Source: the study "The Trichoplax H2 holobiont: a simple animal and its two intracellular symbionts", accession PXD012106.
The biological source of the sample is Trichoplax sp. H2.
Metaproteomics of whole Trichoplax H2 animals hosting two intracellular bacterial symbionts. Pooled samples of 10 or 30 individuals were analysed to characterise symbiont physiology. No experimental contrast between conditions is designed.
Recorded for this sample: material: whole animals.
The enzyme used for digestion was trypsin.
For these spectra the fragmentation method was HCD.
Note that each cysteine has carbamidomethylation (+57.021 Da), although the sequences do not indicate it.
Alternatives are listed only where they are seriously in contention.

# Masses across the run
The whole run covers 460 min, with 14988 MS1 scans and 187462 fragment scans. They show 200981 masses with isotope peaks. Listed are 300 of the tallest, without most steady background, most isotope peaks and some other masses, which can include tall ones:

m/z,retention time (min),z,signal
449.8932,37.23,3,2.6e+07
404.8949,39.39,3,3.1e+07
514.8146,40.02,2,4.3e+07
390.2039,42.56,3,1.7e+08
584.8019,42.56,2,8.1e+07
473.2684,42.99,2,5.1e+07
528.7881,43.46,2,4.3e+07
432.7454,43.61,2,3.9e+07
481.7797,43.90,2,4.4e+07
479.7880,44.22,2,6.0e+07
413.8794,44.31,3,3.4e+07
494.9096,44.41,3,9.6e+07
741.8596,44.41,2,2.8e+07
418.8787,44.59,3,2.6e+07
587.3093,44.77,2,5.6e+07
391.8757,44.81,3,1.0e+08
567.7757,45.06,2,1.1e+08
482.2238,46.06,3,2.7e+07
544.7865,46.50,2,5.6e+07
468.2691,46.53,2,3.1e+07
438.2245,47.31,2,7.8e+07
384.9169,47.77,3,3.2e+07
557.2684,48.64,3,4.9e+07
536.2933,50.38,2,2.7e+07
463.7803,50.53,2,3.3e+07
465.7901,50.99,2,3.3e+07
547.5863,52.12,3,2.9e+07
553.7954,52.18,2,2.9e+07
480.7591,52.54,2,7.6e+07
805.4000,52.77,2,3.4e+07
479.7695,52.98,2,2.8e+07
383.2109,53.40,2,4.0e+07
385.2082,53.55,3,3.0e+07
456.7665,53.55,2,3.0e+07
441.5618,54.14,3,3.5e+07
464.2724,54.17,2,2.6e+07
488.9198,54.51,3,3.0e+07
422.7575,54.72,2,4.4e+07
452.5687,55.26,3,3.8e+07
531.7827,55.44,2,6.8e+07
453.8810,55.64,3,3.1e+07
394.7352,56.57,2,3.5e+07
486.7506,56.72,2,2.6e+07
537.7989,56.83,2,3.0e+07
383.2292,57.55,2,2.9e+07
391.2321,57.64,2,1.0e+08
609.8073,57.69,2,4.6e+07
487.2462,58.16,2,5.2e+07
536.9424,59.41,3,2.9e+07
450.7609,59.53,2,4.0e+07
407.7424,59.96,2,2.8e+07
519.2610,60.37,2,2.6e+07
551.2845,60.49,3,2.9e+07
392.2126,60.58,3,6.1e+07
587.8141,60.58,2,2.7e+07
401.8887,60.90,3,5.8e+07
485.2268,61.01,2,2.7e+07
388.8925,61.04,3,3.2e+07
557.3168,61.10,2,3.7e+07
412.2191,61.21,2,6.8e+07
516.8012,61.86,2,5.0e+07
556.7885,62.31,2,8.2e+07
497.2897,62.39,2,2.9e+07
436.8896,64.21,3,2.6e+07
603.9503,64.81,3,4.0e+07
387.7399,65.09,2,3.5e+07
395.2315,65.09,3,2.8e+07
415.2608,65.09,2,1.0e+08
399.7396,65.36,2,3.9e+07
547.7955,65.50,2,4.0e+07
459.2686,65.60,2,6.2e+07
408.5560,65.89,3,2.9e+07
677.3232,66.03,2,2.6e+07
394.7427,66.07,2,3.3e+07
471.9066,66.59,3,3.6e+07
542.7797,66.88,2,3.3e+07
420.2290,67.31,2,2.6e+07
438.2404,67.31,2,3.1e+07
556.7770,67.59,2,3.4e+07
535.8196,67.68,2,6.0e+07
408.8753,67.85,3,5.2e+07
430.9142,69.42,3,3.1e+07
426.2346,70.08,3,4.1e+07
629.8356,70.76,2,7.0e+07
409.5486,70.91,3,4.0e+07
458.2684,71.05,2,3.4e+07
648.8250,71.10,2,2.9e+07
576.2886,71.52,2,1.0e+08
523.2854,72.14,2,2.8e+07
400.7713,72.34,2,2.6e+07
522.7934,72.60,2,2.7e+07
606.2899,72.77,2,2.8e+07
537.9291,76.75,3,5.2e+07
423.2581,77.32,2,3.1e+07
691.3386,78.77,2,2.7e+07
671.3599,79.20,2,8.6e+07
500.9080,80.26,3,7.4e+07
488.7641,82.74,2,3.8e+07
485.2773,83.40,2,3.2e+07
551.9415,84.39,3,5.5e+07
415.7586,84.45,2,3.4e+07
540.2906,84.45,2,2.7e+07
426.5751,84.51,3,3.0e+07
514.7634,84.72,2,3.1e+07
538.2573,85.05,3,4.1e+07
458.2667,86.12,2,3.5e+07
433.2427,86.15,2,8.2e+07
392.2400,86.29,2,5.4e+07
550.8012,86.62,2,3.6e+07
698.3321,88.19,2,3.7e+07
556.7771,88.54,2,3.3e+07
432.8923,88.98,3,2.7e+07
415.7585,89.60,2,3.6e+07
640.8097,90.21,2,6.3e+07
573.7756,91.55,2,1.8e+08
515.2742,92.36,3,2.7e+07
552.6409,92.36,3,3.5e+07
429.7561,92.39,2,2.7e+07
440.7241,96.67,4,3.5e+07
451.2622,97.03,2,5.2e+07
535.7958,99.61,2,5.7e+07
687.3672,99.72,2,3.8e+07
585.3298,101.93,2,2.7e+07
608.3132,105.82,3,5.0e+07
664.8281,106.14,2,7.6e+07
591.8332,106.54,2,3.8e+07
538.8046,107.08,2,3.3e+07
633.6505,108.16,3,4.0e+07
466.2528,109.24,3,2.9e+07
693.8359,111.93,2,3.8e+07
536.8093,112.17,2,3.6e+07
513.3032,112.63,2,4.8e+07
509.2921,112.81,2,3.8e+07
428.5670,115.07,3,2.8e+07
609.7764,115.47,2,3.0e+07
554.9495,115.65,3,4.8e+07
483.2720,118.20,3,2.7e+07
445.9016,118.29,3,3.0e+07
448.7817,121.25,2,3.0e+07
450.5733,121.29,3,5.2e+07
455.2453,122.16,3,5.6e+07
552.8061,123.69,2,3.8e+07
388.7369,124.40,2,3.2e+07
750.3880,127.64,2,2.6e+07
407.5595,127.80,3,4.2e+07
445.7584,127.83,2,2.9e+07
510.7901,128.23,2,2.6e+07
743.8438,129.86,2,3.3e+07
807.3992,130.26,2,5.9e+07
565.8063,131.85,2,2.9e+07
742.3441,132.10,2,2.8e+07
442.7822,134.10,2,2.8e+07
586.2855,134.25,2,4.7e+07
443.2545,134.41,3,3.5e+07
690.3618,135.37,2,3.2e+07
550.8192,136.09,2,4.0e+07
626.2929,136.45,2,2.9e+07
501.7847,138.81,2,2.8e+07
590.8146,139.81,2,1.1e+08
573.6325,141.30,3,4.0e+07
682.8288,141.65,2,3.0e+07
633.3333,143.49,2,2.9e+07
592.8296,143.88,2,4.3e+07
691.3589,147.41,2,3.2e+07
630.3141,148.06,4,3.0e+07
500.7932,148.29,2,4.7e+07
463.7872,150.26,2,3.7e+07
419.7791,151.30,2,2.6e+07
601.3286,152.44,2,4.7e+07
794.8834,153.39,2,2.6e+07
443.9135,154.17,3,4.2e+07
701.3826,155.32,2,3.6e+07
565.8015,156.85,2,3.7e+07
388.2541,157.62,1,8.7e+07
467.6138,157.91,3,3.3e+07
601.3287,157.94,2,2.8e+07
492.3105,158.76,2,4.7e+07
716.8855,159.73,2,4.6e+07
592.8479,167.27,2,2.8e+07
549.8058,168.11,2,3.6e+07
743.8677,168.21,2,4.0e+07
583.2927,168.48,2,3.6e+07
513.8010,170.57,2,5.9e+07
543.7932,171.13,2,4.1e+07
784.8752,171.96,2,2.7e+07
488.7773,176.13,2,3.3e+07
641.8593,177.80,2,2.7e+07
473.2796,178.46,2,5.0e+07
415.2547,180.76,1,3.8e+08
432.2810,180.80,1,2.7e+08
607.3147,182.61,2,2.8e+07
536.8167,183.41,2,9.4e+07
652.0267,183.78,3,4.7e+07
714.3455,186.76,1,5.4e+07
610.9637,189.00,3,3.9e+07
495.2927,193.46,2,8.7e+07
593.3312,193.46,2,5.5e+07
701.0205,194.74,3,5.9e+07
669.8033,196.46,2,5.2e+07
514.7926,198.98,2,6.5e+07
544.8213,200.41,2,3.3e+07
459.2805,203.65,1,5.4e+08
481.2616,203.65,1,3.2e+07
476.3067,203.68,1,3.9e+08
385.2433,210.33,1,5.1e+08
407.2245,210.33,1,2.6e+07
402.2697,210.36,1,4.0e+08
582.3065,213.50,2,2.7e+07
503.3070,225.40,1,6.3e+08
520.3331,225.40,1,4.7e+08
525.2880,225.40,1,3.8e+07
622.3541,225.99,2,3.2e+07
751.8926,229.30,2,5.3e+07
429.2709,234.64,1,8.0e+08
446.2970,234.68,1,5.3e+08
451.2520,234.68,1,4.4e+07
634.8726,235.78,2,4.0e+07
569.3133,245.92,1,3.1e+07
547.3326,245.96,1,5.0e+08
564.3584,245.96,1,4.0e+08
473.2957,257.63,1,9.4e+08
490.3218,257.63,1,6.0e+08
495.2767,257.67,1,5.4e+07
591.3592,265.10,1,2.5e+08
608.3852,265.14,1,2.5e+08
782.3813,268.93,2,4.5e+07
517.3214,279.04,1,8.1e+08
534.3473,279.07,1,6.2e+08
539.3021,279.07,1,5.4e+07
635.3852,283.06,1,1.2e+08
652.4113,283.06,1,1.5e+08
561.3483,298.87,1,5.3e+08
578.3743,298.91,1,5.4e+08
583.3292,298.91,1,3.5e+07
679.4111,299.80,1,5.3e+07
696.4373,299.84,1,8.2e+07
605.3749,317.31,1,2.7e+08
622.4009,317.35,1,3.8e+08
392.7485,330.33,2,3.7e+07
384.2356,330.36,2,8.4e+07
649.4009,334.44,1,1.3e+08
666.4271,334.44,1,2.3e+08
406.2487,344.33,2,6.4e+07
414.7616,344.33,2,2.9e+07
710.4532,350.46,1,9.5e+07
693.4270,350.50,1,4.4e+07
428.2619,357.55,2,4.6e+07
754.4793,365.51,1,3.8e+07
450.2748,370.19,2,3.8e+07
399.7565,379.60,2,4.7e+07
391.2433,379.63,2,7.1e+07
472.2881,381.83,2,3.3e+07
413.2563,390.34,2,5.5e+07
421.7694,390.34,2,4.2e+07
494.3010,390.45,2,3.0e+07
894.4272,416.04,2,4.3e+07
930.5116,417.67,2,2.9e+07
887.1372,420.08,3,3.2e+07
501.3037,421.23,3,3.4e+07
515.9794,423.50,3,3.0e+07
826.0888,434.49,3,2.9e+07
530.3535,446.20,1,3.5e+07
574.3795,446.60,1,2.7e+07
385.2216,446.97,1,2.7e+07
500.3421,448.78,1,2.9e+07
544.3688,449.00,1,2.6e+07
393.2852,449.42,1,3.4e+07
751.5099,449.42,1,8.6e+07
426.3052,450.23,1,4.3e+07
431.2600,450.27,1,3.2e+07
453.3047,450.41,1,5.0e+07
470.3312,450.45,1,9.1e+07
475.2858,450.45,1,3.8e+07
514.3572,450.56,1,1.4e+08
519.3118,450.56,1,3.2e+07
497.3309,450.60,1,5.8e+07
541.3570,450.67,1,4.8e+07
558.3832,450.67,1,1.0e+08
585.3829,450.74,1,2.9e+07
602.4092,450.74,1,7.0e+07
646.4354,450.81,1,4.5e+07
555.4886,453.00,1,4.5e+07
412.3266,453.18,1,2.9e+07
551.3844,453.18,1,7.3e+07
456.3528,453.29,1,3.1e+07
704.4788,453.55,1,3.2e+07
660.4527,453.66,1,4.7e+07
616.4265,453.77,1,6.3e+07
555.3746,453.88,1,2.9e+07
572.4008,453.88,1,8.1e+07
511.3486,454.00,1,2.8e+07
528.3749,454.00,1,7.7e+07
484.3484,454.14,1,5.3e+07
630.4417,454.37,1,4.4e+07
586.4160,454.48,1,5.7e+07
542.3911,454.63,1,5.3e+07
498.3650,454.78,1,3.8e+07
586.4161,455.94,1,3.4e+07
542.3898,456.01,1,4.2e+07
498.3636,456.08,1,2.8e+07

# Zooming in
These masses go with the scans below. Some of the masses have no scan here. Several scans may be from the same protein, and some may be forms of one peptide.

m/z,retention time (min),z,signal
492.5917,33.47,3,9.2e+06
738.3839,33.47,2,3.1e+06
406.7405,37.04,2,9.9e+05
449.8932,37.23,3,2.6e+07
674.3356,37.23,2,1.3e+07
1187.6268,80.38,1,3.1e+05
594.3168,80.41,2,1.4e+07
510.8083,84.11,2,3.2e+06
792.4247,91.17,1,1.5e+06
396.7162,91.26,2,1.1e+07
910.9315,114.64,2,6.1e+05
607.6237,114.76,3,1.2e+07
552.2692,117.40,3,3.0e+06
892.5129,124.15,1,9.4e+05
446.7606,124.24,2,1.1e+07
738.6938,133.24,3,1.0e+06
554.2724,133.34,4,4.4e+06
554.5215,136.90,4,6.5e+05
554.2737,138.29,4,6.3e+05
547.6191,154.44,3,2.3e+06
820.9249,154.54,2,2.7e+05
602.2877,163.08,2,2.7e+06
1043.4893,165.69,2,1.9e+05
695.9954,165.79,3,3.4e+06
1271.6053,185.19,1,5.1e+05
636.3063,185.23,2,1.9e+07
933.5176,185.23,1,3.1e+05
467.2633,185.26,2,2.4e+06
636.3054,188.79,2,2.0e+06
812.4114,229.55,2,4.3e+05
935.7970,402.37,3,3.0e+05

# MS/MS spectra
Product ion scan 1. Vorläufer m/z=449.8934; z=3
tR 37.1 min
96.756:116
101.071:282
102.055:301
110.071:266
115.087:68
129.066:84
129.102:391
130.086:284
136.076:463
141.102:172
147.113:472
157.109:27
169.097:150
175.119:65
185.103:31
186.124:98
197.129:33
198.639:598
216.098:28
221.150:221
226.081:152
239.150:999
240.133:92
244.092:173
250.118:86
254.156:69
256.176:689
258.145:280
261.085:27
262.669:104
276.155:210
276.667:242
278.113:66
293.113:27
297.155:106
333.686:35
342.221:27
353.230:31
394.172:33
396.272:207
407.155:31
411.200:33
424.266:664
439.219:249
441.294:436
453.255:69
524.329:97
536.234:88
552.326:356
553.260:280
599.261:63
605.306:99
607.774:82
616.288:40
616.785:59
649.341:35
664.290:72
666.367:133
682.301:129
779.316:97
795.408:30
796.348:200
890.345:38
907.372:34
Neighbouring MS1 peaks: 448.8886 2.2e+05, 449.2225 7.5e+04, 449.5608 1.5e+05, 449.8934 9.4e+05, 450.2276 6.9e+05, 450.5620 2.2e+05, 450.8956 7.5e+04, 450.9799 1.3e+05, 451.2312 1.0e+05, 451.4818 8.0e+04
Peak annotations:
b2-NH3 239.150
b2 256.176
b4 424.266
y1 147.113
imm Y 136.076
y1-H2O 129.102
b5 552.326
imm E 102.055
y1-NH3 130.086
imm Q 101.071
y2-H2O 258.145
y4 553.260
y3 439.219
b5++ 276.667
y2 276.155
a4 396.272
y6 796.348
NE internal 244.092
PA-CO internal 141.102
NE-H2O internal 226.081
PA internal 169.097
b6 666.367
y5 682.301
PAQ internal 297.155
a5 524.329
y6-NH3 779.316
y4-NH3 536.234
NY-CO internal 250.118
y5-H2O 664.290
RPAQ internal 453.255
NY internal 278.113
y10-NH3++ isotope 616.785
y10-NH3++ 616.288
b6++ 333.686
b6-NH3 649.341
y7-NH3 907.372
PAQN internal 411.200
ENY internal 407.155
b3 353.230
b7 795.408
NE-CO internal 216.098
YE internal 293.113
Assignment: VRPAQNENYEK
Assignment confidence: 0.99
Source protein: FERM domain-containing protein (TRIADDRAFT_64069, B3S275, Trichoplax adhaerens)

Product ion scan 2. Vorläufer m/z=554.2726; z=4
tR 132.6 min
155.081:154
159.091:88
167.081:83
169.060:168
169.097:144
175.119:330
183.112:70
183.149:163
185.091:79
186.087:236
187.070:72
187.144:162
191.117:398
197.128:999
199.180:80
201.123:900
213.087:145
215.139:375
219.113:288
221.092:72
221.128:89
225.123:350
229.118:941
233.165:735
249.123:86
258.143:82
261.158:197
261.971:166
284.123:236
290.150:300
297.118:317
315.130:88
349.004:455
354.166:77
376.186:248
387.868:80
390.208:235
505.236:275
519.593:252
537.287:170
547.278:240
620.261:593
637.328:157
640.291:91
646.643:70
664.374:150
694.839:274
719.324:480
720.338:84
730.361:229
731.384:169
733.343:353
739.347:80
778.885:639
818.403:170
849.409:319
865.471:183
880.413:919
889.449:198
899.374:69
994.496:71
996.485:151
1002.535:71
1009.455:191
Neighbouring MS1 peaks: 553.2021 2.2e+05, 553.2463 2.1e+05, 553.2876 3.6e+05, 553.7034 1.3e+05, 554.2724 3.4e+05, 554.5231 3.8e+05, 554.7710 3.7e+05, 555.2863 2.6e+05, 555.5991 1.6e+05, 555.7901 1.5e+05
Peak annotations:
y14++ 778.885
a2 215.139
b2-H2O 225.123
y12++ 694.839
y14+++ 519.593
y13++ 730.361
y7 865.471
y9++ 537.287
y11++ 637.328
b6-H2O 640.291
b3-H2O 354.166
y8 1002.535
Assignment: EIEGQTPADAEAHFLENSKK
Assignment confidence: 0.90
Source protein: FERM domain-containing protein (TRIADDRAFT_64069, B3S275, Trichoplax adhaerens)

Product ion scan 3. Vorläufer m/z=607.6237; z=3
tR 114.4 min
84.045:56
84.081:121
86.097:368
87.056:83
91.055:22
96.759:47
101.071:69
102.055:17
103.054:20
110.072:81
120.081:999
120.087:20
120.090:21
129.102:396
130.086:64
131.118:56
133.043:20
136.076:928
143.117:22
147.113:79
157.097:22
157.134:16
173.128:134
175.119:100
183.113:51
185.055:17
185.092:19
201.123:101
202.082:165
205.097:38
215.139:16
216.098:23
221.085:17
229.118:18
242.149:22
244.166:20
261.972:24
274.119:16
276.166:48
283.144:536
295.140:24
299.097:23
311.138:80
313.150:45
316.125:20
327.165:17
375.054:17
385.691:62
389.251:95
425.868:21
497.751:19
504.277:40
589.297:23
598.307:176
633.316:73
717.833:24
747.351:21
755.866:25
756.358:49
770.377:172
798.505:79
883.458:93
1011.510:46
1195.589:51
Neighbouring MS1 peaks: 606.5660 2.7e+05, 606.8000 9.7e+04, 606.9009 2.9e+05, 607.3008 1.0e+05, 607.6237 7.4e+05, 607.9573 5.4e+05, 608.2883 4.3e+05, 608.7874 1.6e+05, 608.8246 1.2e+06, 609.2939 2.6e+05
Peak annotations:
imm F 120.081
imm Y 136.076
a2 283.144
imm L/I 86.097
y10++ 598.307
y6 770.377
SN internal 202.082
DI-CO internal 201.123
y1 175.119
y3 389.251
y7 883.458
imm N 87.056
imm H 110.072
b2 311.138
y5 633.316
imm Q 101.071
y6++ 385.691
imm E-H2O 84.045
y10 1195.589
y2 276.166
y8 1011.510
PSQ internal 313.150
y4 504.277
y13++ 755.866
PSQ-H2O internal 295.140
y10-H2O++ 589.297
SQ internal 216.098
QL internal 242.149
PS-CO internal 157.097
y13-NH3++ 747.351
SNN internal 316.125
y8-NH3++ 497.751
PS internal 185.092
DI internal 229.118
imm E 102.055
IT internal 215.139
Assignment: FYSNNPSQLHEDITR
Assignment confidence: 0.99
Source protein: FERM domain-containing protein (TRIADDRAFT_64069, B3S275, Trichoplax adhaerens)

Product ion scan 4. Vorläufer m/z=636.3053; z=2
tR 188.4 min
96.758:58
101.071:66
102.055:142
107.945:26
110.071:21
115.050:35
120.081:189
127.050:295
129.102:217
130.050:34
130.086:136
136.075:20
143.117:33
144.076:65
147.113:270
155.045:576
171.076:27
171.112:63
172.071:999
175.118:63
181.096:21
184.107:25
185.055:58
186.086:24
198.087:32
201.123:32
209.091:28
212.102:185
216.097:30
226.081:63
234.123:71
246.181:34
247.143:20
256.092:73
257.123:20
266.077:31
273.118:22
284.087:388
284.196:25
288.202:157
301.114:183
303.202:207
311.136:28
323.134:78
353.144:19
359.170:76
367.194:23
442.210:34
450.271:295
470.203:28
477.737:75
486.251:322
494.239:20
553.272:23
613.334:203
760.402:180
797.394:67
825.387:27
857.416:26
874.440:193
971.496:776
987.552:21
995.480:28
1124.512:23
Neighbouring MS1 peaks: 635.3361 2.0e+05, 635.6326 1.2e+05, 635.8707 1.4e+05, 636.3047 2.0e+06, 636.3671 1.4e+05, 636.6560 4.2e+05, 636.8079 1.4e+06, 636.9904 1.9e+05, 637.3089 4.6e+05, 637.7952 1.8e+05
Peak annotations:
b2 172.071
y8 971.496
b2-NH3 155.045
b3-NH3 284.087
y8++ 486.251
y4 450.271
y1 147.113
y1-H2O 129.102
y3 303.202
y5 613.334
y7 874.440
imm F 120.081
PN internal 212.102
b3 301.114
y6 760.402
imm E 102.055
y1-NH3 130.086
PNF internal 359.170
y8-NH3++ 477.737
a2 144.076
y2 246.181
FY internal 311.136
y7-NH3 857.416
PN-CO internal 184.107
a3 273.118
imm Y 136.075
Assignment: GNEPNFYFGVK
Assignment confidence: 0.99
Source protein: FERM domain-containing protein (TRIADDRAFT_64069, B3S275, Trichoplax adhaerens)

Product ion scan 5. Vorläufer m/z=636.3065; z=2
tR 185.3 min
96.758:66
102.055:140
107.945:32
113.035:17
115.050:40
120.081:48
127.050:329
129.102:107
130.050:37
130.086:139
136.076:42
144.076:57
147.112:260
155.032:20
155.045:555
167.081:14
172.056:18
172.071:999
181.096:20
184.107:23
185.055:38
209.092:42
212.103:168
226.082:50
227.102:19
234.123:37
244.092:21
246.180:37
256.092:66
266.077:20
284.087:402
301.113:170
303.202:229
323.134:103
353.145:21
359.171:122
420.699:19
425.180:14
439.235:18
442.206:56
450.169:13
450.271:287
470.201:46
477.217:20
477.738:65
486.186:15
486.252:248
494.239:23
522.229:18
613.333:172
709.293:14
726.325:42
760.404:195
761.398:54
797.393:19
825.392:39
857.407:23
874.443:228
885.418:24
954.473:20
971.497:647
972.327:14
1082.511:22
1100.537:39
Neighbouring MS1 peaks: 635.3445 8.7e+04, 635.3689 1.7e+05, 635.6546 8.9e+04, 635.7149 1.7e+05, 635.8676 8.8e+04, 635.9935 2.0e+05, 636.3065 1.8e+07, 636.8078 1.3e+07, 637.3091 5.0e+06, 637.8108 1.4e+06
The same precursor as scan 4, but 3 min earlier. The peaks in common include scan 4's y2, y3, y4, y5, y6, y7, y8 and y8++.
Peak annotations:
b2 172.071
y8 971.497
b2-NH3 155.045
b3-NH3 284.087
y4 450.271
y1 147.112
y8++ 486.252
y3 303.202
y7 874.443
y6 760.404
y5 613.333
b3 301.113
PN internal 212.103
imm E 102.055
y1-NH3 130.086
PNF internal 359.171
y1-H2O 129.102
y8-NH3++ 477.738
a2 144.076
NE-H2O internal 226.082
imm F 120.081
PNFYFG internal 726.325
imm Y 136.076
EP-H2O internal 209.092
y9 1100.537
y2 246.180
PN-CO internal 184.107
NE internal 244.092
y8-NH3 954.473
EP internal 227.102
PNFY internal 522.229
NFY internal 425.180
Assignment: GNEPNFYFGVK
Assignment confidence: 0.99
Source protein: FERM domain-containing protein (TRIADDRAFT_64069, B3S275, Trichoplax adhaerens)

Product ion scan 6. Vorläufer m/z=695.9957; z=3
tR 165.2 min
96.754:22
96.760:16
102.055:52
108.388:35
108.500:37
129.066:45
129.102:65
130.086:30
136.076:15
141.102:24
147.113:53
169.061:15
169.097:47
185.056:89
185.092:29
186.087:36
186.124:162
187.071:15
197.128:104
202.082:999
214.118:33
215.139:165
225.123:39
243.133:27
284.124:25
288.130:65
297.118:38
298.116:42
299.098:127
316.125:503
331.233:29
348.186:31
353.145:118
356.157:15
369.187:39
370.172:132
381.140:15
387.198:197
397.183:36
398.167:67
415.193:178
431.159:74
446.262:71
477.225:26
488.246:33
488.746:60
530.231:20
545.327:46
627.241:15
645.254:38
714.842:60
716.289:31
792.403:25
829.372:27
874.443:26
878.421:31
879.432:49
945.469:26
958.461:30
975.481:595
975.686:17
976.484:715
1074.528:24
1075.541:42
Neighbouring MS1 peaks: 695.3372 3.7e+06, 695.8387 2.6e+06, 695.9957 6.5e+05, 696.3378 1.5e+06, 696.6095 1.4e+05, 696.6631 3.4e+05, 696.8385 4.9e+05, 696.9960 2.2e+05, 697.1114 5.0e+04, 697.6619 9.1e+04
Peak annotations:
a2 215.139
y1-H2O 129.102
y13++ 714.842
y1 147.113
a1 102.055
b2-H2O 225.123
y3 348.186
y1-NH3 130.086
b2 243.133
y4 477.225
y8 945.469
y7 874.443
y9 1074.528
Assignment: EIEGQTPADAEAHFLENSK
Assignment confidence: 0.90
Source protein: FERM domain-containing protein (TRIADDRAFT_64069, B3S275, Trichoplax adhaerens)
Further peaks fit a co-eluting peptide: SNNVPSMDVDALK (2+), giving b2 202.082, b3 316.125, y3 331.233, b4 415.193, y4 446.262, y5 545.327, y8 878.421, y9 975.481

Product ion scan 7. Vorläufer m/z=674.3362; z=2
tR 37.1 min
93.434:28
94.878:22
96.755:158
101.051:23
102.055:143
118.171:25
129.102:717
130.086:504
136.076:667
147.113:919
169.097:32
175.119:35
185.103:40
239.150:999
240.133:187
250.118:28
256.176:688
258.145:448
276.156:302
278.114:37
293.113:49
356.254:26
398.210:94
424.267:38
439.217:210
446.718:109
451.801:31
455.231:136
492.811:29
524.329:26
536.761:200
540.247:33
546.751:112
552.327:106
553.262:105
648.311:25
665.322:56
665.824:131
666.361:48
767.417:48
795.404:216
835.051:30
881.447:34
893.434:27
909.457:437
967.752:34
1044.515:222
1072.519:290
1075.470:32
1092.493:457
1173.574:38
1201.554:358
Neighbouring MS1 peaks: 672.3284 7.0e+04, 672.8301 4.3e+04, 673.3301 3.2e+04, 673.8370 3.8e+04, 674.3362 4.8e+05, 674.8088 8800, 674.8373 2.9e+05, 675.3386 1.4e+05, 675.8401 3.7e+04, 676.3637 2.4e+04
The same neutral mass as scan 1, at another charge and at about the same time. The peaks in common include scan 1's b4, b5, b6, b7, y1, y2, y3 and y4.
Peak annotations:
b2-NH3 239.150
y1 147.113
y1-H2O 129.102
b2 256.176
imm Y 136.076
y1-NH3 130.086
y9 1092.493
y2-H2O 258.145
b8 909.457
b10 1201.554
y2 276.156
b9 1072.519
a9 1044.515
b7 795.404
y3 439.217
b9++ 536.761
imm E 102.055
b8++ 455.231
precursor-NH3++ 665.824
y9++ 546.751
b8-NH3++ 446.718
b5 552.327
y4 553.262
b7++ 398.210
precursor-H2O++ 665.322
YE internal 293.113
a7 767.417
b6 666.361
b4 424.267
NY internal 278.114
y9-NH3 1075.470
PA internal 169.097
NY-CO internal 250.118
a5 524.329
Assignment: VRPAQNENYEK
Assignment confidence: 0.99
Source protein: FERM domain-containing protein (TRIADDRAFT_64069, B3S275, Trichoplax adhaerens)

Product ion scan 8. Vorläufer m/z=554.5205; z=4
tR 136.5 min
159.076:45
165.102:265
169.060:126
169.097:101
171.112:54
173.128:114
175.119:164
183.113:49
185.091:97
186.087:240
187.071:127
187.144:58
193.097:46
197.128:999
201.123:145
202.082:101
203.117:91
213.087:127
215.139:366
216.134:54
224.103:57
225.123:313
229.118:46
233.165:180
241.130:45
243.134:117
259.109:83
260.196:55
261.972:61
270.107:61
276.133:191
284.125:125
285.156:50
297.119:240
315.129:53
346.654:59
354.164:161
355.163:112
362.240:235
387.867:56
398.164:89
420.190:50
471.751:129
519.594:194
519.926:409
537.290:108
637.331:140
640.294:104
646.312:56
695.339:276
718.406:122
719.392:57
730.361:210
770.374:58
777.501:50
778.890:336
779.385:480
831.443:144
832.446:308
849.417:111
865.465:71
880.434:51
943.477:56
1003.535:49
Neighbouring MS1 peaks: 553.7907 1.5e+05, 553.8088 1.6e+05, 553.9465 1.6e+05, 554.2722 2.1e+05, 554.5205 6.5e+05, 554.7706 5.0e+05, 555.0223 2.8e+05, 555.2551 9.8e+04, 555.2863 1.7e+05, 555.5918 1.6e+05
Peak annotations:
y14++ isotope 779.385
y14+++ isotope 519.926
a2 215.139
y14++ 778.890
b2-H2O 225.123
EGQ-H2O internal 297.119
y3 362.240
y13++ 730.361
y14+++ 519.594
b3-H2O 354.164
y11++ 637.331
PAD internal 284.125
y6 718.406
b2 243.134
PADA internal 355.163
y9++ 537.290
b6-H2O 640.294
y14-NH3++ 770.374
EGQ internal 315.129
Assignment: EIEGQTPADAEAHFLENSKK with an M+1 precursor
Assignment confidence: 0.55
Other contenders: EIEGQTPADAEAHFLEN[+0.9840]SKK - 0.10
A deamidated peptide is hard to tell from a heavier isotope of the unmodified one.
Source protein: FERM domain-containing protein (TRIADDRAFT_64069, B3S275, Trichoplax adhaerens), if the peptide is right

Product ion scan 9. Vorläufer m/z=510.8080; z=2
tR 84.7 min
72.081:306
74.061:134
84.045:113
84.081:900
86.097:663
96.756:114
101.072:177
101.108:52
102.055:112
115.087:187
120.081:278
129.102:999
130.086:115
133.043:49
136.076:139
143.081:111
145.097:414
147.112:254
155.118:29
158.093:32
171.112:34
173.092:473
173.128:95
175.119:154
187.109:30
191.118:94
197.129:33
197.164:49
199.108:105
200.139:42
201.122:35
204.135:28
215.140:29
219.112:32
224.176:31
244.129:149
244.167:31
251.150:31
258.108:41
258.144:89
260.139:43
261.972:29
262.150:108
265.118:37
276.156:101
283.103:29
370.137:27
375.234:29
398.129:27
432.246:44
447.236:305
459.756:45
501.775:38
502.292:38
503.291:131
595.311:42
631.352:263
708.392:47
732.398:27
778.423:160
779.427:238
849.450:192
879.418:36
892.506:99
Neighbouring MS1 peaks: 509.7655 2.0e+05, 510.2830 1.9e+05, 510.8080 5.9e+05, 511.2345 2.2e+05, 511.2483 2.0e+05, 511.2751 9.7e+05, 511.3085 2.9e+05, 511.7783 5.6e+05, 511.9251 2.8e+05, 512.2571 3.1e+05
Peak annotations:
y1-H2O 129.102
imm K-NH3 84.081
imm L/I 86.097
imm V 72.081
y1 147.112
y7 779.427
imm Y 136.076
y1-NH3 130.086
imm E-H2O 84.045
imm E 102.055
y2 276.156
y8 892.506
y2-H2O 258.144
a1 101.108
y6 708.392
y4 432.246
y5 595.311
precursor-NH3++ 502.292
b2-H2O 224.176
Assignment: KLALYGVEK
Assignment confidence: 0.99
Source protein: FERM domain-containing protein (TRIADDRAFT_64069, B3S275, Trichoplax adhaerens)
Further peaks fit a co-eluting peptide: TAAFQQLSR (2+), giving b2 173.092, y1 175.119, b3 244.129, y2 262.150, y3 375.234, y4 503.291, y5 631.352, y6 778.423

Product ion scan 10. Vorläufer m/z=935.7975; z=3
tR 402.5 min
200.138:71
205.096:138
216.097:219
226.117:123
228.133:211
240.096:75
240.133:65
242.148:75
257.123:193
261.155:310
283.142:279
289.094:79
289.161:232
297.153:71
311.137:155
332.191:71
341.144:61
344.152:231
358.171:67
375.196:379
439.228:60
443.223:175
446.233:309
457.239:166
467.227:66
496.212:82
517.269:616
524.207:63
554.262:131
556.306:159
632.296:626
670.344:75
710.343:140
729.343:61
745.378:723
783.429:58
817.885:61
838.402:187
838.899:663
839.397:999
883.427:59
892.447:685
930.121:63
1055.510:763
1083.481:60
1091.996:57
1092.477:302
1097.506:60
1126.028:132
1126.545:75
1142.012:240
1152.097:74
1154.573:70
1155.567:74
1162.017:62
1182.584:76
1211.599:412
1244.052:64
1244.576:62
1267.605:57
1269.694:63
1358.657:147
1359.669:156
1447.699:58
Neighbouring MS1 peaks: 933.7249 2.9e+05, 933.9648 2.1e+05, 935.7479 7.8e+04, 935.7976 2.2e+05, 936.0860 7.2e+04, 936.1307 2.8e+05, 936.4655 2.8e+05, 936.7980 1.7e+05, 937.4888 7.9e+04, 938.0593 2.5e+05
Peak annotations:
y9 1055.510
y7 745.378
y8 892.447
y6 632.296
y5 517.269
y11 1211.599
y3 375.196
y2 261.155
y4 446.233
YF-CO internal 283.142
SQQ internal 344.152
SQ internal 216.097
LN internal 228.133
QQ internal 257.123
b4 443.223
SQQL internal 457.239
b5 556.306
y12 isotope 1359.669
YF internal 311.137
y12 1358.657
FG internal 205.096
KDYF internal 554.262
b6 670.344
QL internal 242.148
y10 isotope 1155.567
LN-CO internal 200.138
b3-H2O 297.153
y10 1154.573
y3-NH3 358.171
YFGV internal 467.227
precursor-NH3+++ 930.121
b14-NH3++ 817.885
b12 1447.699
b7 783.429
b11-NH3 1267.605
Assignment: VSQQLNLEEKDYFGVYFLDAANNK
Assignment confidence: 0.99
Source protein: FERM domain-containing protein (TRIADDRAFT_64069, B3S275, Trichoplax adhaerens)

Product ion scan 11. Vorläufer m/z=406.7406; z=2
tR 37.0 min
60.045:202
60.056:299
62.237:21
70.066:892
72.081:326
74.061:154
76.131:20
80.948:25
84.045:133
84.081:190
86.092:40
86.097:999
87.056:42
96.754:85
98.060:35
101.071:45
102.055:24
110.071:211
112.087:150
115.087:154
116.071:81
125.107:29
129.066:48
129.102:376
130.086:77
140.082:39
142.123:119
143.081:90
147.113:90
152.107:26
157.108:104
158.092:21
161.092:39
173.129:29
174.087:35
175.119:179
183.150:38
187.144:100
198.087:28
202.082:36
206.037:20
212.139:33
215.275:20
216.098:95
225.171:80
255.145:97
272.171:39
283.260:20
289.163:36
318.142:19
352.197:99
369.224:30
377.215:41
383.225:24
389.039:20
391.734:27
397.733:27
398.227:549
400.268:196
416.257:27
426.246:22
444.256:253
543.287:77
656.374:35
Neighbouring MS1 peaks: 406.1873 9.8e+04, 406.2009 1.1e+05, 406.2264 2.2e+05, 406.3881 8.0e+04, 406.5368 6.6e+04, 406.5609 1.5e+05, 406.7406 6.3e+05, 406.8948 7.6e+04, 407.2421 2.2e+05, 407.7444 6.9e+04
Peak annotations:
imm L/I 86.097
imm P 70.066
precursor-NH3++ 398.227
b4 444.256
imm S 60.045
y1 175.119
imm R-NH3 112.087
y1-H2O 157.108
y3-NH3 352.197
y2-NH3 255.145
y5 543.287
y2 272.171
y6 656.374
y3 369.224
precursor-H2O++ 397.733
b4-H2O 426.246
y1-NH3 158.092
Assignment: RLSSPPR
Assignment confidence: 0.99
Source protein: FERM domain-containing protein (TRIADDRAFT_64069, B3S275, Trichoplax adhaerens)

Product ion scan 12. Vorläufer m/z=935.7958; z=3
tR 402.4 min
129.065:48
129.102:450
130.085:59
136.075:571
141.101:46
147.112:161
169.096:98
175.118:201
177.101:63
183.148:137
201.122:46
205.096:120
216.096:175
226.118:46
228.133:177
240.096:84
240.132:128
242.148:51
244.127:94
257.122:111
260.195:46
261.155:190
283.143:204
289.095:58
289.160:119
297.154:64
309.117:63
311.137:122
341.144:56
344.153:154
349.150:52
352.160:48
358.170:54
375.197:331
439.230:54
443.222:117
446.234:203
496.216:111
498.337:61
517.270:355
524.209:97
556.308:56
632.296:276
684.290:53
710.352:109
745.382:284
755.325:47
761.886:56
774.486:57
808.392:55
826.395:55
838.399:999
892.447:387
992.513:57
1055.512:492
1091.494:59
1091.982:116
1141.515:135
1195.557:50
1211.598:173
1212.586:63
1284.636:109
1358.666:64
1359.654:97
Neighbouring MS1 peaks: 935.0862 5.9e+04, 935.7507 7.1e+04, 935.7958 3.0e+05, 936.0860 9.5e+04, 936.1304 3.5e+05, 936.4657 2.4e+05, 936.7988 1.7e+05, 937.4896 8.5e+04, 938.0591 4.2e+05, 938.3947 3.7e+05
Same precursor as scan 10 and at about the same time. Shared peaks include that scan's y4, y5, y6, y7, y8, y9, y11 and y12.
Peak annotations:
imm Y 136.075
y9 1055.512
y1-H2O 129.102
y8 892.447
y5 517.270
y3 375.197
y7 745.382
y6 632.296
YF-CO internal 283.143
y4 446.234
y2 261.155
LN internal 228.133
SQ internal 216.096
y11 1211.598
y1 147.112
SQQ internal 344.153
YF internal 311.137
FG internal 205.096
b4 443.222
QQ internal 257.122
b11 1284.636
b2-H2O 169.096
y2-NH3 244.127
y12 1358.666
b3-H2O 297.154
FG-CO internal 177.101
y1-NH3 130.085
b5 556.308
b14++ 826.395
y3-NH3 358.170
QL internal 242.148
Assignment: VSQQLNLEEKDYFGVYFLDAANNK
Assignment confidence: 0.99
Source protein: FERM domain-containing protein (TRIADDRAFT_64069, B3S275, Trichoplax adhaerens)

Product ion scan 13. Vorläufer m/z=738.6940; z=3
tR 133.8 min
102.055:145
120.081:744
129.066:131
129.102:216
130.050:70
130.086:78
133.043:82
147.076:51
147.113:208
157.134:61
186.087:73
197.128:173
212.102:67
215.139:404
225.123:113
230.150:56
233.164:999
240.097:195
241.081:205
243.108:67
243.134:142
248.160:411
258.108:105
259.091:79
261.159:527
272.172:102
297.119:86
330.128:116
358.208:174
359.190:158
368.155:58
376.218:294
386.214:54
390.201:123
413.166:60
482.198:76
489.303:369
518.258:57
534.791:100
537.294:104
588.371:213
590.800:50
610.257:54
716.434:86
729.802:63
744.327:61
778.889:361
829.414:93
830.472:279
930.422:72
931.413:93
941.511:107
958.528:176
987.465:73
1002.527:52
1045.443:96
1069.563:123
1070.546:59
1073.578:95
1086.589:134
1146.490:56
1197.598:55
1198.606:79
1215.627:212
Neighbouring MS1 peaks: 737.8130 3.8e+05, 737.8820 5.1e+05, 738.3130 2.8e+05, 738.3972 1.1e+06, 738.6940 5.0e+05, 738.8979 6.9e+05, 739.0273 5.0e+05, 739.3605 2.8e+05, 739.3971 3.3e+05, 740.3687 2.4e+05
Relative to scan 6, the neutral mass is about 128.09 Da heavier. Recurring here: scan 6's b2 and y1. Moved by the same mass, divided by the ion's charge: that scan's y8 to 1073.578 (y9 here), y13++ to 778.889 (y14++ here).
Peak annotations:
imm F 120.081
a2 215.139
y14++ 778.889
y1-H2O 129.102
y1 147.113
a1 102.055
b2 243.134
b2-H2O 225.123
ADA internal 258.108
y9++ 537.294
y9 1073.578
y15++ 829.414
y1-NH3 130.086
Assignment: EIEGQTPADAEAHFLENSKK
Assignment confidence: 0.90
Source protein: FERM domain-containing protein (TRIADDRAFT_64069, B3S275, Trichoplax adhaerens)
Further peaks fit a co-eluting peptide: FLEQQNQVLQTK (2+), giving y2 248.160, b2 261.159, y3 376.218, b3 390.201, y4 489.303, b4 518.258, y5 588.371, y6 716.434, y7 830.472, y8 958.528, y9 1086.589, y10 1215.627

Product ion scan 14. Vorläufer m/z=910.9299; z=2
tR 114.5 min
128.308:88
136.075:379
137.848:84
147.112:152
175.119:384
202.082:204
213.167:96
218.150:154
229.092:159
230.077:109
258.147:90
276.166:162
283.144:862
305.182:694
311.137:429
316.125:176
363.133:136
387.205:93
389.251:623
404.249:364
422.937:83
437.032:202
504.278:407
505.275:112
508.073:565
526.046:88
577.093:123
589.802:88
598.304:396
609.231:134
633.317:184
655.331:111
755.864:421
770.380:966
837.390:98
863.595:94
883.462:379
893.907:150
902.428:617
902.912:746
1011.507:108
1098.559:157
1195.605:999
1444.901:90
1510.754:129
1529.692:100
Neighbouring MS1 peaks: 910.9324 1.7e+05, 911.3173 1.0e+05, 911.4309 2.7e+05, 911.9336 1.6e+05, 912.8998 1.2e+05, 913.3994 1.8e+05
The same neutral mass as scan 3, in a different charge state and at about the same time. Shared peaks include scan 3's y4, y5, y6, y7, y8, y10, y10++ and y13++.
Peak annotations:
y10 1195.605
y6 770.380
a2 283.144
y3 389.251
precursor-NH3++ 902.428
b2 311.137
y13++ 755.864
y4 504.278
y10++ 598.304
y1 175.119
imm Y 136.075
y7 883.462
SN internal 202.082
y5 633.317
SNN internal 316.125
y2 276.166
NN internal 229.092
y9 1098.559
b5-NH3 609.231
y13 1510.754
y11++ 655.331
y8 1011.507
y14++ 837.390
y10-NH3++ 589.802
Assignment: FYSNNPSQLHEDITR
Assignment confidence: 0.99
Source protein: FERM domain-containing protein (TRIADDRAFT_64069, B3S275, Trichoplax adhaerens)

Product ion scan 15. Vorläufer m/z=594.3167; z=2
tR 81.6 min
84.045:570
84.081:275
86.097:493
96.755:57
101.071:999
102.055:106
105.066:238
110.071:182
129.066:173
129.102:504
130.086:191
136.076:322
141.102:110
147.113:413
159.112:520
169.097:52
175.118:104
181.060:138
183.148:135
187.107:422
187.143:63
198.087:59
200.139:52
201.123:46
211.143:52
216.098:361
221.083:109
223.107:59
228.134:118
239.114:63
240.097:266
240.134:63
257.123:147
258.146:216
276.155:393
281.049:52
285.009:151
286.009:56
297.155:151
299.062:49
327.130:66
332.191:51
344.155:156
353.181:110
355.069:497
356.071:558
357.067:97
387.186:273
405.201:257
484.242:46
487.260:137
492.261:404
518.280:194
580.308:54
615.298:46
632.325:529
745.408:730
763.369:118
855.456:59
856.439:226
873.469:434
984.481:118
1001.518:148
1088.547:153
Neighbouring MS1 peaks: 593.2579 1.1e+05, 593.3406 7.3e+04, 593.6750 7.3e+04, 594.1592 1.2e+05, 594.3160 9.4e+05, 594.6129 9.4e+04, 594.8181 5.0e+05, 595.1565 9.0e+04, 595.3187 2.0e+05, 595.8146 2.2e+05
Peak annotations:
imm Q 101.071
y6 745.408
imm E-H2O 84.045
y5 632.325
a2 159.112
y1-H2O 129.102
imm L/I 86.097
y7 873.469
b2 187.107
y1 147.113
y8-H2O++ 492.261
y2 276.155
SQ internal 216.098
imm K-NH3 84.081
y3-H2O 387.186
y3 405.201
y7-NH3 856.439
y2-H2O 258.146
y4 518.280
y1-NH3 130.086
SQQ internal 344.155
y9 1088.547
b3-H2O 297.155
y8 1001.518
QQ internal 257.123
LN internal 228.134
imm E 102.055
SQ-H2O internal 198.087
y7-H2O 855.456
LN-CO internal 200.139
b2-H2O 169.097
y5-NH3 615.298
Assignment: VSQQLNLEEK
Assignment confidence: 0.99
Source protein: FERM domain-containing protein (TRIADDRAFT_64069, B3S275, Trichoplax adhaerens)

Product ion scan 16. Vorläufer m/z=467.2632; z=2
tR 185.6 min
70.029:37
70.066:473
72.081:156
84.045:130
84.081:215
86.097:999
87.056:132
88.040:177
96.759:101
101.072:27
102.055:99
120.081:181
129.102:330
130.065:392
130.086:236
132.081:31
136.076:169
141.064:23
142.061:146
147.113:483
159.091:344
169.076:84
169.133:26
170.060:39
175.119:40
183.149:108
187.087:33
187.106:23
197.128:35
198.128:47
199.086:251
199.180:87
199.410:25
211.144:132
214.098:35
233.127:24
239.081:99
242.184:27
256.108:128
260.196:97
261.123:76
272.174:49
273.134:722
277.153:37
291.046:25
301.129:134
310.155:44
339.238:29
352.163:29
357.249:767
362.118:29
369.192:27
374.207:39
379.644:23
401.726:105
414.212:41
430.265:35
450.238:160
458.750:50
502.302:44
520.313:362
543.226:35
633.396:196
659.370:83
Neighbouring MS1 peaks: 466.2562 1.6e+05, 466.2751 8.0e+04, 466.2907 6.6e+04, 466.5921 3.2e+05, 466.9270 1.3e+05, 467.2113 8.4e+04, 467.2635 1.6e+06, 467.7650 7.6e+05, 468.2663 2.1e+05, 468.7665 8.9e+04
Peak annotations:
imm L/I 86.097
y3 357.249
a2 273.134
y1 147.113
imm P 70.066
y4 520.313
imm W 159.091
y1-H2O 129.102
y1-NH3 130.086
imm K-NH3 84.081
y5 633.396
imm Y 136.076
b2 301.129
PL internal 211.144
a1 87.056
PL-CO internal 183.149
y6-NH3++ 401.726
y2 260.196
YP internal 261.123
precursor-NH3++ 458.750
y4-H2O 502.302
b3 414.212
IYP internal 374.207
IY internal 277.153
y3-H2O 339.238
y2-H2O 242.184
YP-CO internal 233.127
Assignment: NWIYPLK
Assignment confidence: 0.99
Source protein: FERM domain-containing protein (TRIADDRAFT_64069, B3S275, Trichoplax adhaerens)

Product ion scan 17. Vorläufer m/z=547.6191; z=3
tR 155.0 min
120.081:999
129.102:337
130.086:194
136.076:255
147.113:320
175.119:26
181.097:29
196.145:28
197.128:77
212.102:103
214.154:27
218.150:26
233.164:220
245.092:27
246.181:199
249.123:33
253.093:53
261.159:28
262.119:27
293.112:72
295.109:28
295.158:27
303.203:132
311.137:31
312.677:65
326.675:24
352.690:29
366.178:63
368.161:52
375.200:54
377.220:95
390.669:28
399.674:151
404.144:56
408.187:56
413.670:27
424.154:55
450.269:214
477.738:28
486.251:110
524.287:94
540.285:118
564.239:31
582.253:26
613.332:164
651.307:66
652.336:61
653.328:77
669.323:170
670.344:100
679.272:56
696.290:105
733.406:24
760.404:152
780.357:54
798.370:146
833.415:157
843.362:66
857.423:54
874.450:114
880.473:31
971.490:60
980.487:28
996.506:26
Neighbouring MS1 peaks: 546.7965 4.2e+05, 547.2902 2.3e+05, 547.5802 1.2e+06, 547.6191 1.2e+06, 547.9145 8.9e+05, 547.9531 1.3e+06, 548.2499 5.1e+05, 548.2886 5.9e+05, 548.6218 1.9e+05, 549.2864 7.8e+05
Against scan 5, this peptide measures about 369.24 Da heavier. The peaks in common include scan 5's y2, y3, y4, y5, y6, y7, y8 and y8++. Shifted by that mass: that scan's b3 to 670.344 (b6 here).
Peak annotations:
imm F 120.081
y1-H2O 129.102
y1 147.113
imm Y 136.076
y4 450.269
y2 246.181
y1-NH3 130.086
y5 613.332
y6 760.404
y3 303.203
y7 874.450
y8++ 486.251
PN internal 212.102
b6 670.344
b5-NH3 524.287
b6-NH3 653.328
b6-H2O 652.336
y8 971.490
b7-H2O++ 375.200
y7-NH3 857.423
YFG internal 368.161
FY internal 311.137
y8-NH3++ 477.738
NF internal 262.119
a2 214.154
b6-H2O++ 326.675
Assignment: QLKGNEPNFYFGVK
Assignment confidence: 0.99
Source protein: FERM domain-containing protein (TRIADDRAFT_64069, B3S275, Trichoplax adhaerens)

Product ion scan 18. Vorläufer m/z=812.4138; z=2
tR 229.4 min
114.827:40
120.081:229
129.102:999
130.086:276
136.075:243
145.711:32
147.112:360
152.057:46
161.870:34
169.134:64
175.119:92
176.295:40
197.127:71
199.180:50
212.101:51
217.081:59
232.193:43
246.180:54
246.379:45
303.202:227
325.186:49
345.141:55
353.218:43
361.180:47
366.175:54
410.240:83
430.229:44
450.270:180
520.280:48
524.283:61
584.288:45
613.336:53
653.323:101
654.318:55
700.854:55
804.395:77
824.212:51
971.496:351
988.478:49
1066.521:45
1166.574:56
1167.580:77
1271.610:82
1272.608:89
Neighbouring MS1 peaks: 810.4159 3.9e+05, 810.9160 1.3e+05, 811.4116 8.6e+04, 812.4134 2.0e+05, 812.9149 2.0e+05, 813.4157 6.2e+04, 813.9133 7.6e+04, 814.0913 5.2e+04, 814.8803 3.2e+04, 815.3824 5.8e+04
Compared with scan 17, the neutral mass is about 17.02 Da lighter. Shared peaks include that scan's y1, y2, y3, y4, y5 and y8. Shifted by that mass: scan 17's b6 to 653.323.
Peak annotations:
y1-H2O 129.102
y1 147.112
y8 971.496
y1-NH3 130.086
imm Y 136.075
imm F 120.081
y3 303.202
y4 450.270
b6 653.323
y11 isotope 1272.608
b4 410.240
y11 1271.610
a2 197.127
b5 524.283
y2 246.180
y5 613.336
PN internal 212.101
b3 353.218
Assignment: [-17.0265]-QLKGNEPNFYFGVK
Assignment confidence: 0.99
Source protein: FERM domain-containing protein (TRIADDRAFT_64069, B3S275, Trichoplax adhaerens)

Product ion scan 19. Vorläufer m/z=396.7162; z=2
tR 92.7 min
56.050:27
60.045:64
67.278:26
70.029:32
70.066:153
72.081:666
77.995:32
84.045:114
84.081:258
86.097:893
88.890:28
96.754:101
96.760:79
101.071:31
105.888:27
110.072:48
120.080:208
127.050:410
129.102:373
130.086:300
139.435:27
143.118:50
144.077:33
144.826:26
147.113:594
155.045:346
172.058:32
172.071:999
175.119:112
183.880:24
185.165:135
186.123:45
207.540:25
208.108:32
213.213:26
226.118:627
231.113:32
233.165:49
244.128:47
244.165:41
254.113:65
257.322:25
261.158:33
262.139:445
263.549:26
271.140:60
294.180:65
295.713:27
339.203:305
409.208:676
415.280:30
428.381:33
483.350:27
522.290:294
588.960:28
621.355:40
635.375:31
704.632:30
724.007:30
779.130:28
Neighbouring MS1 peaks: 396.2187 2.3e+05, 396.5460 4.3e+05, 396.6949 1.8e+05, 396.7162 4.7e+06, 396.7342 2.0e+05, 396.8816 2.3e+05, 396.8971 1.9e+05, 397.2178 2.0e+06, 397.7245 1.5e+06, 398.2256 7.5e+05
Peak annotations:
b2 172.071
imm L/I 86.097
y3 409.208
imm V 72.081
y1 147.113
y2 262.139
y1-H2O 129.102
b2-NH3 155.045
y1-NH3 130.086
y4 522.290
imm K-NH3 84.081
imm F 120.080
b3-NH3 254.113
b3 271.140
LF-CO internal 233.165
y2-H2O 244.128
y5 621.355
LF internal 261.158
a2 144.077
Assignment: GNVLFDK
Assignment confidence: 0.99
Source protein: FERM domain-containing protein (TRIADDRAFT_64069, B3S275, Trichoplax adhaerens)

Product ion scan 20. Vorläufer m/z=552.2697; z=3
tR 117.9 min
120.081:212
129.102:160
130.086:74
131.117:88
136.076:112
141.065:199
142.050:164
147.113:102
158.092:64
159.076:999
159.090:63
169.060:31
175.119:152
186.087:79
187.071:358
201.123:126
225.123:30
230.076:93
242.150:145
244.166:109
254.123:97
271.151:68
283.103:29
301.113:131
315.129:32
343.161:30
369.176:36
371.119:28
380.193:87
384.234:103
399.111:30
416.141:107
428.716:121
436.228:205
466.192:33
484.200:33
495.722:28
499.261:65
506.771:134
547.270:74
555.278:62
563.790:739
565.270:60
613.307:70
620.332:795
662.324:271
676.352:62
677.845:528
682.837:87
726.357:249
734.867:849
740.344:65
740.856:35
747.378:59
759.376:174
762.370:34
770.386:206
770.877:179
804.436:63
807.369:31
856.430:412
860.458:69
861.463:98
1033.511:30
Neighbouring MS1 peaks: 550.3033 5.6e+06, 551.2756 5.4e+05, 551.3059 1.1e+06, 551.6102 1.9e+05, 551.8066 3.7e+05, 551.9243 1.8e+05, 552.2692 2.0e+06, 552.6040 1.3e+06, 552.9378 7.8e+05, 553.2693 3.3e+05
Peak annotations:
a2 159.076
y12++ 734.867
y10++ 620.332
y9++ 563.790
y11++ 677.845
y7 856.430
b2 187.071
y5 662.324
y12-NH3++ 726.357
imm F 120.081
y13++ 770.386
y3 436.228
y6 759.376
y1 175.119
y8++ 506.771
b3 301.113
y7++ 428.716
b4 416.141
INR internal 384.234
ND internal 230.076
y6++ 380.193
AN internal 186.087
y2-H2O 271.151
DINR internal 499.261
y1-NH3 158.092
y9-NH3++ 555.278
y4 565.270
b2-H2O 169.060
NDI internal 343.161
b4-NH3 399.111
b3-H2O 283.103
Assignment: N[+0.9840]ANDINRPPPEFNR
Assignment confidence: 0.98
Source protein: FERM domain-containing protein (TRIADDRAFT_64069, B3S275, Trichoplax adhaerens)

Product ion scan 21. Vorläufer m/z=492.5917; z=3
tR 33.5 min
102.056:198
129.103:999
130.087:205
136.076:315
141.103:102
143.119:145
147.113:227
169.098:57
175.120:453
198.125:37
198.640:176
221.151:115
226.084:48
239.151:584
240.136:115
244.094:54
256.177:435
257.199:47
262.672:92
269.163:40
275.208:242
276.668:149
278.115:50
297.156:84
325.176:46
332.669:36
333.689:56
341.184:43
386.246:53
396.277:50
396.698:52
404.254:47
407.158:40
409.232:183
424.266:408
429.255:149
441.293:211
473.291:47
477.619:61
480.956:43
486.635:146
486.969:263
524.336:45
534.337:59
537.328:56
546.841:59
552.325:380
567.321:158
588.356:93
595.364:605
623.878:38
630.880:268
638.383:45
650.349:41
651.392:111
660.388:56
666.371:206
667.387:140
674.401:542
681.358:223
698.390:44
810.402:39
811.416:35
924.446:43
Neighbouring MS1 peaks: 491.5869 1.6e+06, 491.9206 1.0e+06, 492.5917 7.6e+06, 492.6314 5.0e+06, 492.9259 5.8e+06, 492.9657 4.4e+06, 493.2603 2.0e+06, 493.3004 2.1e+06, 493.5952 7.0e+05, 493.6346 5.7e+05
Relative to scan 1, the neutral mass is about 128.09 Da heavier. Recurring here: that scan's b2, b4, b5, b5++, b6, b6++ and y1. Shifted by that mass: that scan's y2 to 404.254 (y3 here), y3 to 567.321 (y4 here), y4 to 681.358 (y5 here), y5 to 810.402 (y6 here), y6 to 924.446 (y7 here).
Peak annotations:
y1-H2O 129.103
b2-NH3 239.151
b2 256.177
b4 424.266
b5 552.325
imm Y 136.076
y2 275.208
y1 147.113
y5 681.358
b6 666.371
y1-NH3 130.087
imm E 102.056
y4 567.321
b5++ 276.668
PAQ internal 297.156
b6++ 333.689
y3-H2O 386.246
y6-H2O++ 396.698
y2-H2O 257.199
y3 404.254
b6-NH3++ 325.176
a5 524.336
y5++ 341.184
y7 924.446
ENY internal 407.158
y6 810.402
y5-NH3++ 332.669
Assignment: VRPAQNENYEKK
Assignment confidence: 0.99
Source protein: FERM domain-containing protein (TRIADDRAFT_64069, B3S275, Trichoplax adhaerens)

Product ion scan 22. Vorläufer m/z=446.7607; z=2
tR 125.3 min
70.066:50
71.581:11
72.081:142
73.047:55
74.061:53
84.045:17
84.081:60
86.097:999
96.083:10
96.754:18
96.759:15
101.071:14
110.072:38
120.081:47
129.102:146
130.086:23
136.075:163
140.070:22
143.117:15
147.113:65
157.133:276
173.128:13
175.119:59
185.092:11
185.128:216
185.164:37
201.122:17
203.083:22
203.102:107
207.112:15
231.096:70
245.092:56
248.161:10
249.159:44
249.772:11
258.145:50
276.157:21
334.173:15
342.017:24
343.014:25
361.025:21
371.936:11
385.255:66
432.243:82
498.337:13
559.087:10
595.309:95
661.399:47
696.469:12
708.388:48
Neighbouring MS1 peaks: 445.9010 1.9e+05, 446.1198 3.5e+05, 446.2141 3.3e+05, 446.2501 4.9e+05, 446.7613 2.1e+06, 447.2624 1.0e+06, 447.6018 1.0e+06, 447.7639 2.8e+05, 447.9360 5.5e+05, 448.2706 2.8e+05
Against scan 9, the neutral mass is about 128.09 Da lighter. The peaks in common include that scan's y1, y2, y4, y5 and y6.
Peak annotations:
imm L/I 86.097
a2 157.133
b2 185.128
imm Y 136.075
y1-H2O 129.102
imm V 72.081
y5 595.309
y4 432.243
y1 147.113
imm K-NH3 84.081
y2-H2O 258.145
y6 708.388
y1-NH3 130.086
y2 276.157
imm E-H2O 84.045
LYG internal 334.173
Assignment: LALYGVEK
Assignment confidence: 0.99
Source protein: FERM domain-containing protein (TRIADDRAFT_64069, B3S275, Trichoplax adhaerens)

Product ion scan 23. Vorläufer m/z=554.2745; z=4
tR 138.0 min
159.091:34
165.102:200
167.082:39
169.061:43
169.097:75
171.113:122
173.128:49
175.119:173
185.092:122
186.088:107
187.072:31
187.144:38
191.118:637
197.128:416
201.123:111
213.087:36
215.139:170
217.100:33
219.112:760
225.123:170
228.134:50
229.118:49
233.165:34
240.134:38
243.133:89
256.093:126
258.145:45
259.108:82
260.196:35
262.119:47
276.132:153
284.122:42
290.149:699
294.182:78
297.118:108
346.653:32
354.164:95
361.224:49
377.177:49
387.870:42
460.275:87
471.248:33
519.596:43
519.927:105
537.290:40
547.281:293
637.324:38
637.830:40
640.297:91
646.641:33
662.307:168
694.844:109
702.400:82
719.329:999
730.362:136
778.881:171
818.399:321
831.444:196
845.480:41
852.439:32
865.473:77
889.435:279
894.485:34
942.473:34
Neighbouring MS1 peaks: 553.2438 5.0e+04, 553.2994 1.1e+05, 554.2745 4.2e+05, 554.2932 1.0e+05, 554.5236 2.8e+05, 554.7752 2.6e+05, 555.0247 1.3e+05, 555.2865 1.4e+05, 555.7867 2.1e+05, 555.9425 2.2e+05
Same precursor as scan 2, but 5 min later. Recurring here: that scan's y7, y9++, y11++, y12++, y13++, y14++ and y14+++.
Peak annotations:
y14++ 778.881
a2 215.139
b2-H2O 225.123
y13++ 730.362
y12++ 694.844
b3-H2O 354.164
b6-H2O 640.297
b2 243.133
y7 865.473
y14+++ 519.596
y11++ isotope 637.830
y9++ 537.290
y11++ 637.324
Assignment: EIEGQTPADAEAHFLENSKK
Assignment confidence: 0.90
Source protein: FERM domain-containing protein (TRIADDRAFT_64069, B3S275, Trichoplax adhaerens)

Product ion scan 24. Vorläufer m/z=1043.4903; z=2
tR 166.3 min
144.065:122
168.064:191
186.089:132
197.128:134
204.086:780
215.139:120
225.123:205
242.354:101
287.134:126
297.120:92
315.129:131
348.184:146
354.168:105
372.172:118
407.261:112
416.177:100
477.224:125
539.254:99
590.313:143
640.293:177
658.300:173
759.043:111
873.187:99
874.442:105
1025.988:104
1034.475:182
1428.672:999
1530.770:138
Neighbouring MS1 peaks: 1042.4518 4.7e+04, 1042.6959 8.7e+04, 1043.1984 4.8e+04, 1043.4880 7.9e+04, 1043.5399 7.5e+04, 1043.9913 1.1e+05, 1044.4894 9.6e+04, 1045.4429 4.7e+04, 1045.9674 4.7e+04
Same neutral mass as scan 6, in a different charge state. Recurring here: scan 6's y3, y4 and y7.
Peak annotations:
y13 1428.672
b2-H2O 225.123
precursor-H2O++ 1034.475
b6-H2O 640.293
b6 658.300
y3 348.184
y5 590.313
EGQ internal 315.129
GQT internal 287.134
y4 477.224
a2 215.139
b3 372.172
b3-H2O 354.168
y7 874.442
EGQT internal 416.177
b5-H2O 539.254
EGQ-H2O internal 297.120
Assignment: EIEGQTPADAEAHFLENSK
Assignment confidence: 0.90
Source protein: FERM domain-containing protein (TRIADDRAFT_64069, B3S275, Trichoplax adhaerens)

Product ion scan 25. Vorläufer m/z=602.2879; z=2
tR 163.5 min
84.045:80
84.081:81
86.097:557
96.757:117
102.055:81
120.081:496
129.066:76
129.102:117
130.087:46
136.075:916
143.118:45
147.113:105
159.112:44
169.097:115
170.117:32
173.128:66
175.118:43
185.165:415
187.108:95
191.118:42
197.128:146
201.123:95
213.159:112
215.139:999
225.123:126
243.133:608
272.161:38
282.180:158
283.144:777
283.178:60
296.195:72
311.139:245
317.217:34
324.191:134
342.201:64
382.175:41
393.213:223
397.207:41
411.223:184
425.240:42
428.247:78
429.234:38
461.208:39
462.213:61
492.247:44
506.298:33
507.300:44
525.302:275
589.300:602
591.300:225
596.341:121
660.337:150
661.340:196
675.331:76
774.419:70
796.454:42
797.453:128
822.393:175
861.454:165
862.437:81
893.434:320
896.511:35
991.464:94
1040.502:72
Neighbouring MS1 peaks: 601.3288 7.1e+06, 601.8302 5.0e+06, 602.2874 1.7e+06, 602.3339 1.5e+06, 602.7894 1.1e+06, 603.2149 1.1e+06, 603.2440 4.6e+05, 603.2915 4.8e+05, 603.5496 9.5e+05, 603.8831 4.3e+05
Peak annotations:
imm Y 136.075
a2 283.144
imm F 120.081
y8 893.434
b2 311.139
y7 822.393
y1-H2O 129.102
y1 147.113
imm E 102.055
imm K-NH3 84.081
imm E-H2O 84.045
y4-H2O 428.247
y6 675.331
y9 1040.502
y1-NH3 130.087
b3 382.175
y4-NH3 429.234
y3 317.217
Assignment: YFAFDNEAVK
Assignment confidence: 0.99
Source protein: FERM domain-containing protein (TRIADDRAFT_64069, B3S275, Trichoplax adhaerens)
Further peaks fit a co-eluting peptide: EIVSLAPPTM[+15.9949]K (2+), giving b2 243.133, b3 342.201, y4 492.247, y5 589.300, y6 660.337

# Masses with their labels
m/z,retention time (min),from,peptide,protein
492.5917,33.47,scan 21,VRPAQNENYEKK,FERM domain-containing protein (B3S275)
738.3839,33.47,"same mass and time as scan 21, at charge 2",VRPAQNENYEKK,FERM domain-containing protein (B3S275)
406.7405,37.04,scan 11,RLSSPPR,FERM domain-containing protein (B3S275)
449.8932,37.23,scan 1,VRPAQNENYEK,FERM domain-containing protein (B3S275)
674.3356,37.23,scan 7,VRPAQNENYEK,FERM domain-containing protein (B3S275)
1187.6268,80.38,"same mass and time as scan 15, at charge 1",VSQQLNLEEK,FERM domain-containing protein (B3S275)
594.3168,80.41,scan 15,VSQQLNLEEK,FERM domain-containing protein (B3S275)
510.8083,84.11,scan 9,KLALYGVEK,FERM domain-containing protein (B3S275)
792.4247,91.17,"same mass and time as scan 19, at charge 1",GNVLFDK,FERM domain-containing protein (B3S275)
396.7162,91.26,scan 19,GNVLFDK,FERM domain-containing protein (B3S275)
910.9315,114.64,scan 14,FYSNNPSQLHEDITR,FERM domain-containing protein (B3S275)
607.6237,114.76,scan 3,FYSNNPSQLHEDITR,FERM domain-containing protein (B3S275)
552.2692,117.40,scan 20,N[+0.9840]ANDINRPPPEFNR,FERM domain-containing protein (B3S275)
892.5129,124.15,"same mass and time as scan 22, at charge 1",LALYGVEK,FERM domain-containing protein (B3S275)
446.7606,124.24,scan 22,LALYGVEK,FERM domain-containing protein (B3S275)
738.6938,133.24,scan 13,EIEGQTPADAEAHFLENSKK,FERM domain-containing protein (B3S275)
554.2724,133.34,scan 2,EIEGQTPADAEAHFLENSKK,FERM domain-containing protein (B3S275)
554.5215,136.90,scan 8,EIEGQTPADAEAHFLENSKK with an M+1 precursor (uncertain),"FERM domain-containing protein (B3S275), if the peptide is right"
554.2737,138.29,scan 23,EIEGQTPADAEAHFLENSKK,FERM domain-containing protein (B3S275)
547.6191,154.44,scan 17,QLKGNEPNFYFGVK,FERM domain-containing protein (B3S275)
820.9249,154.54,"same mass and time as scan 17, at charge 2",QLKGNEPNFYFGVK,FERM domain-containing protein (B3S275)
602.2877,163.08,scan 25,YFAFDNEAVK,FERM domain-containing protein (B3S275)
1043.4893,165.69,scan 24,EIEGQTPADAEAHFLENSK,FERM domain-containing protein (B3S275)
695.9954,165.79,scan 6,EIEGQTPADAEAHFLENSK,FERM domain-containing protein (B3S275)
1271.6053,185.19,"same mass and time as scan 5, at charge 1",GNEPNFYFGVK,FERM domain-containing protein (B3S275)
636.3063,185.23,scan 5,GNEPNFYFGVK,FERM domain-containing protein (B3S275)
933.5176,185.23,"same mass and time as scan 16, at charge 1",NWIYPLK,FERM domain-containing protein (B3S275)
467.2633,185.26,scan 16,NWIYPLK,FERM domain-containing protein (B3S275)
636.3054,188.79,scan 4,GNEPNFYFGVK,FERM domain-containing protein (B3S275)
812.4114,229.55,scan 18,[-17.0265]-QLKGNEPNFYFGVK,FERM domain-containing protein (B3S275)
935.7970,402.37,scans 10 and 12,VSQQLNLEEKDYFGVYFLDAANNK,FERM domain-containing protein (B3S275)

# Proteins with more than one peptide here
- Scans 1, 2, 3, 4, 5, 6, 7, 9, 10, 11, 12, 13, 14, 15, 16, 17, 18, 19, 20, 21, 22, 23, 24 and 25: 16 peptides of FERM domain-containing protein (TRIADDRAFT_64069, B3S275, Trichoplax adhaerens). These scans cover residues 7-44, 49-77, 135-172, 213-224, 259-272 and 277-283 of its 395 residues. Scan 8 may belong here too.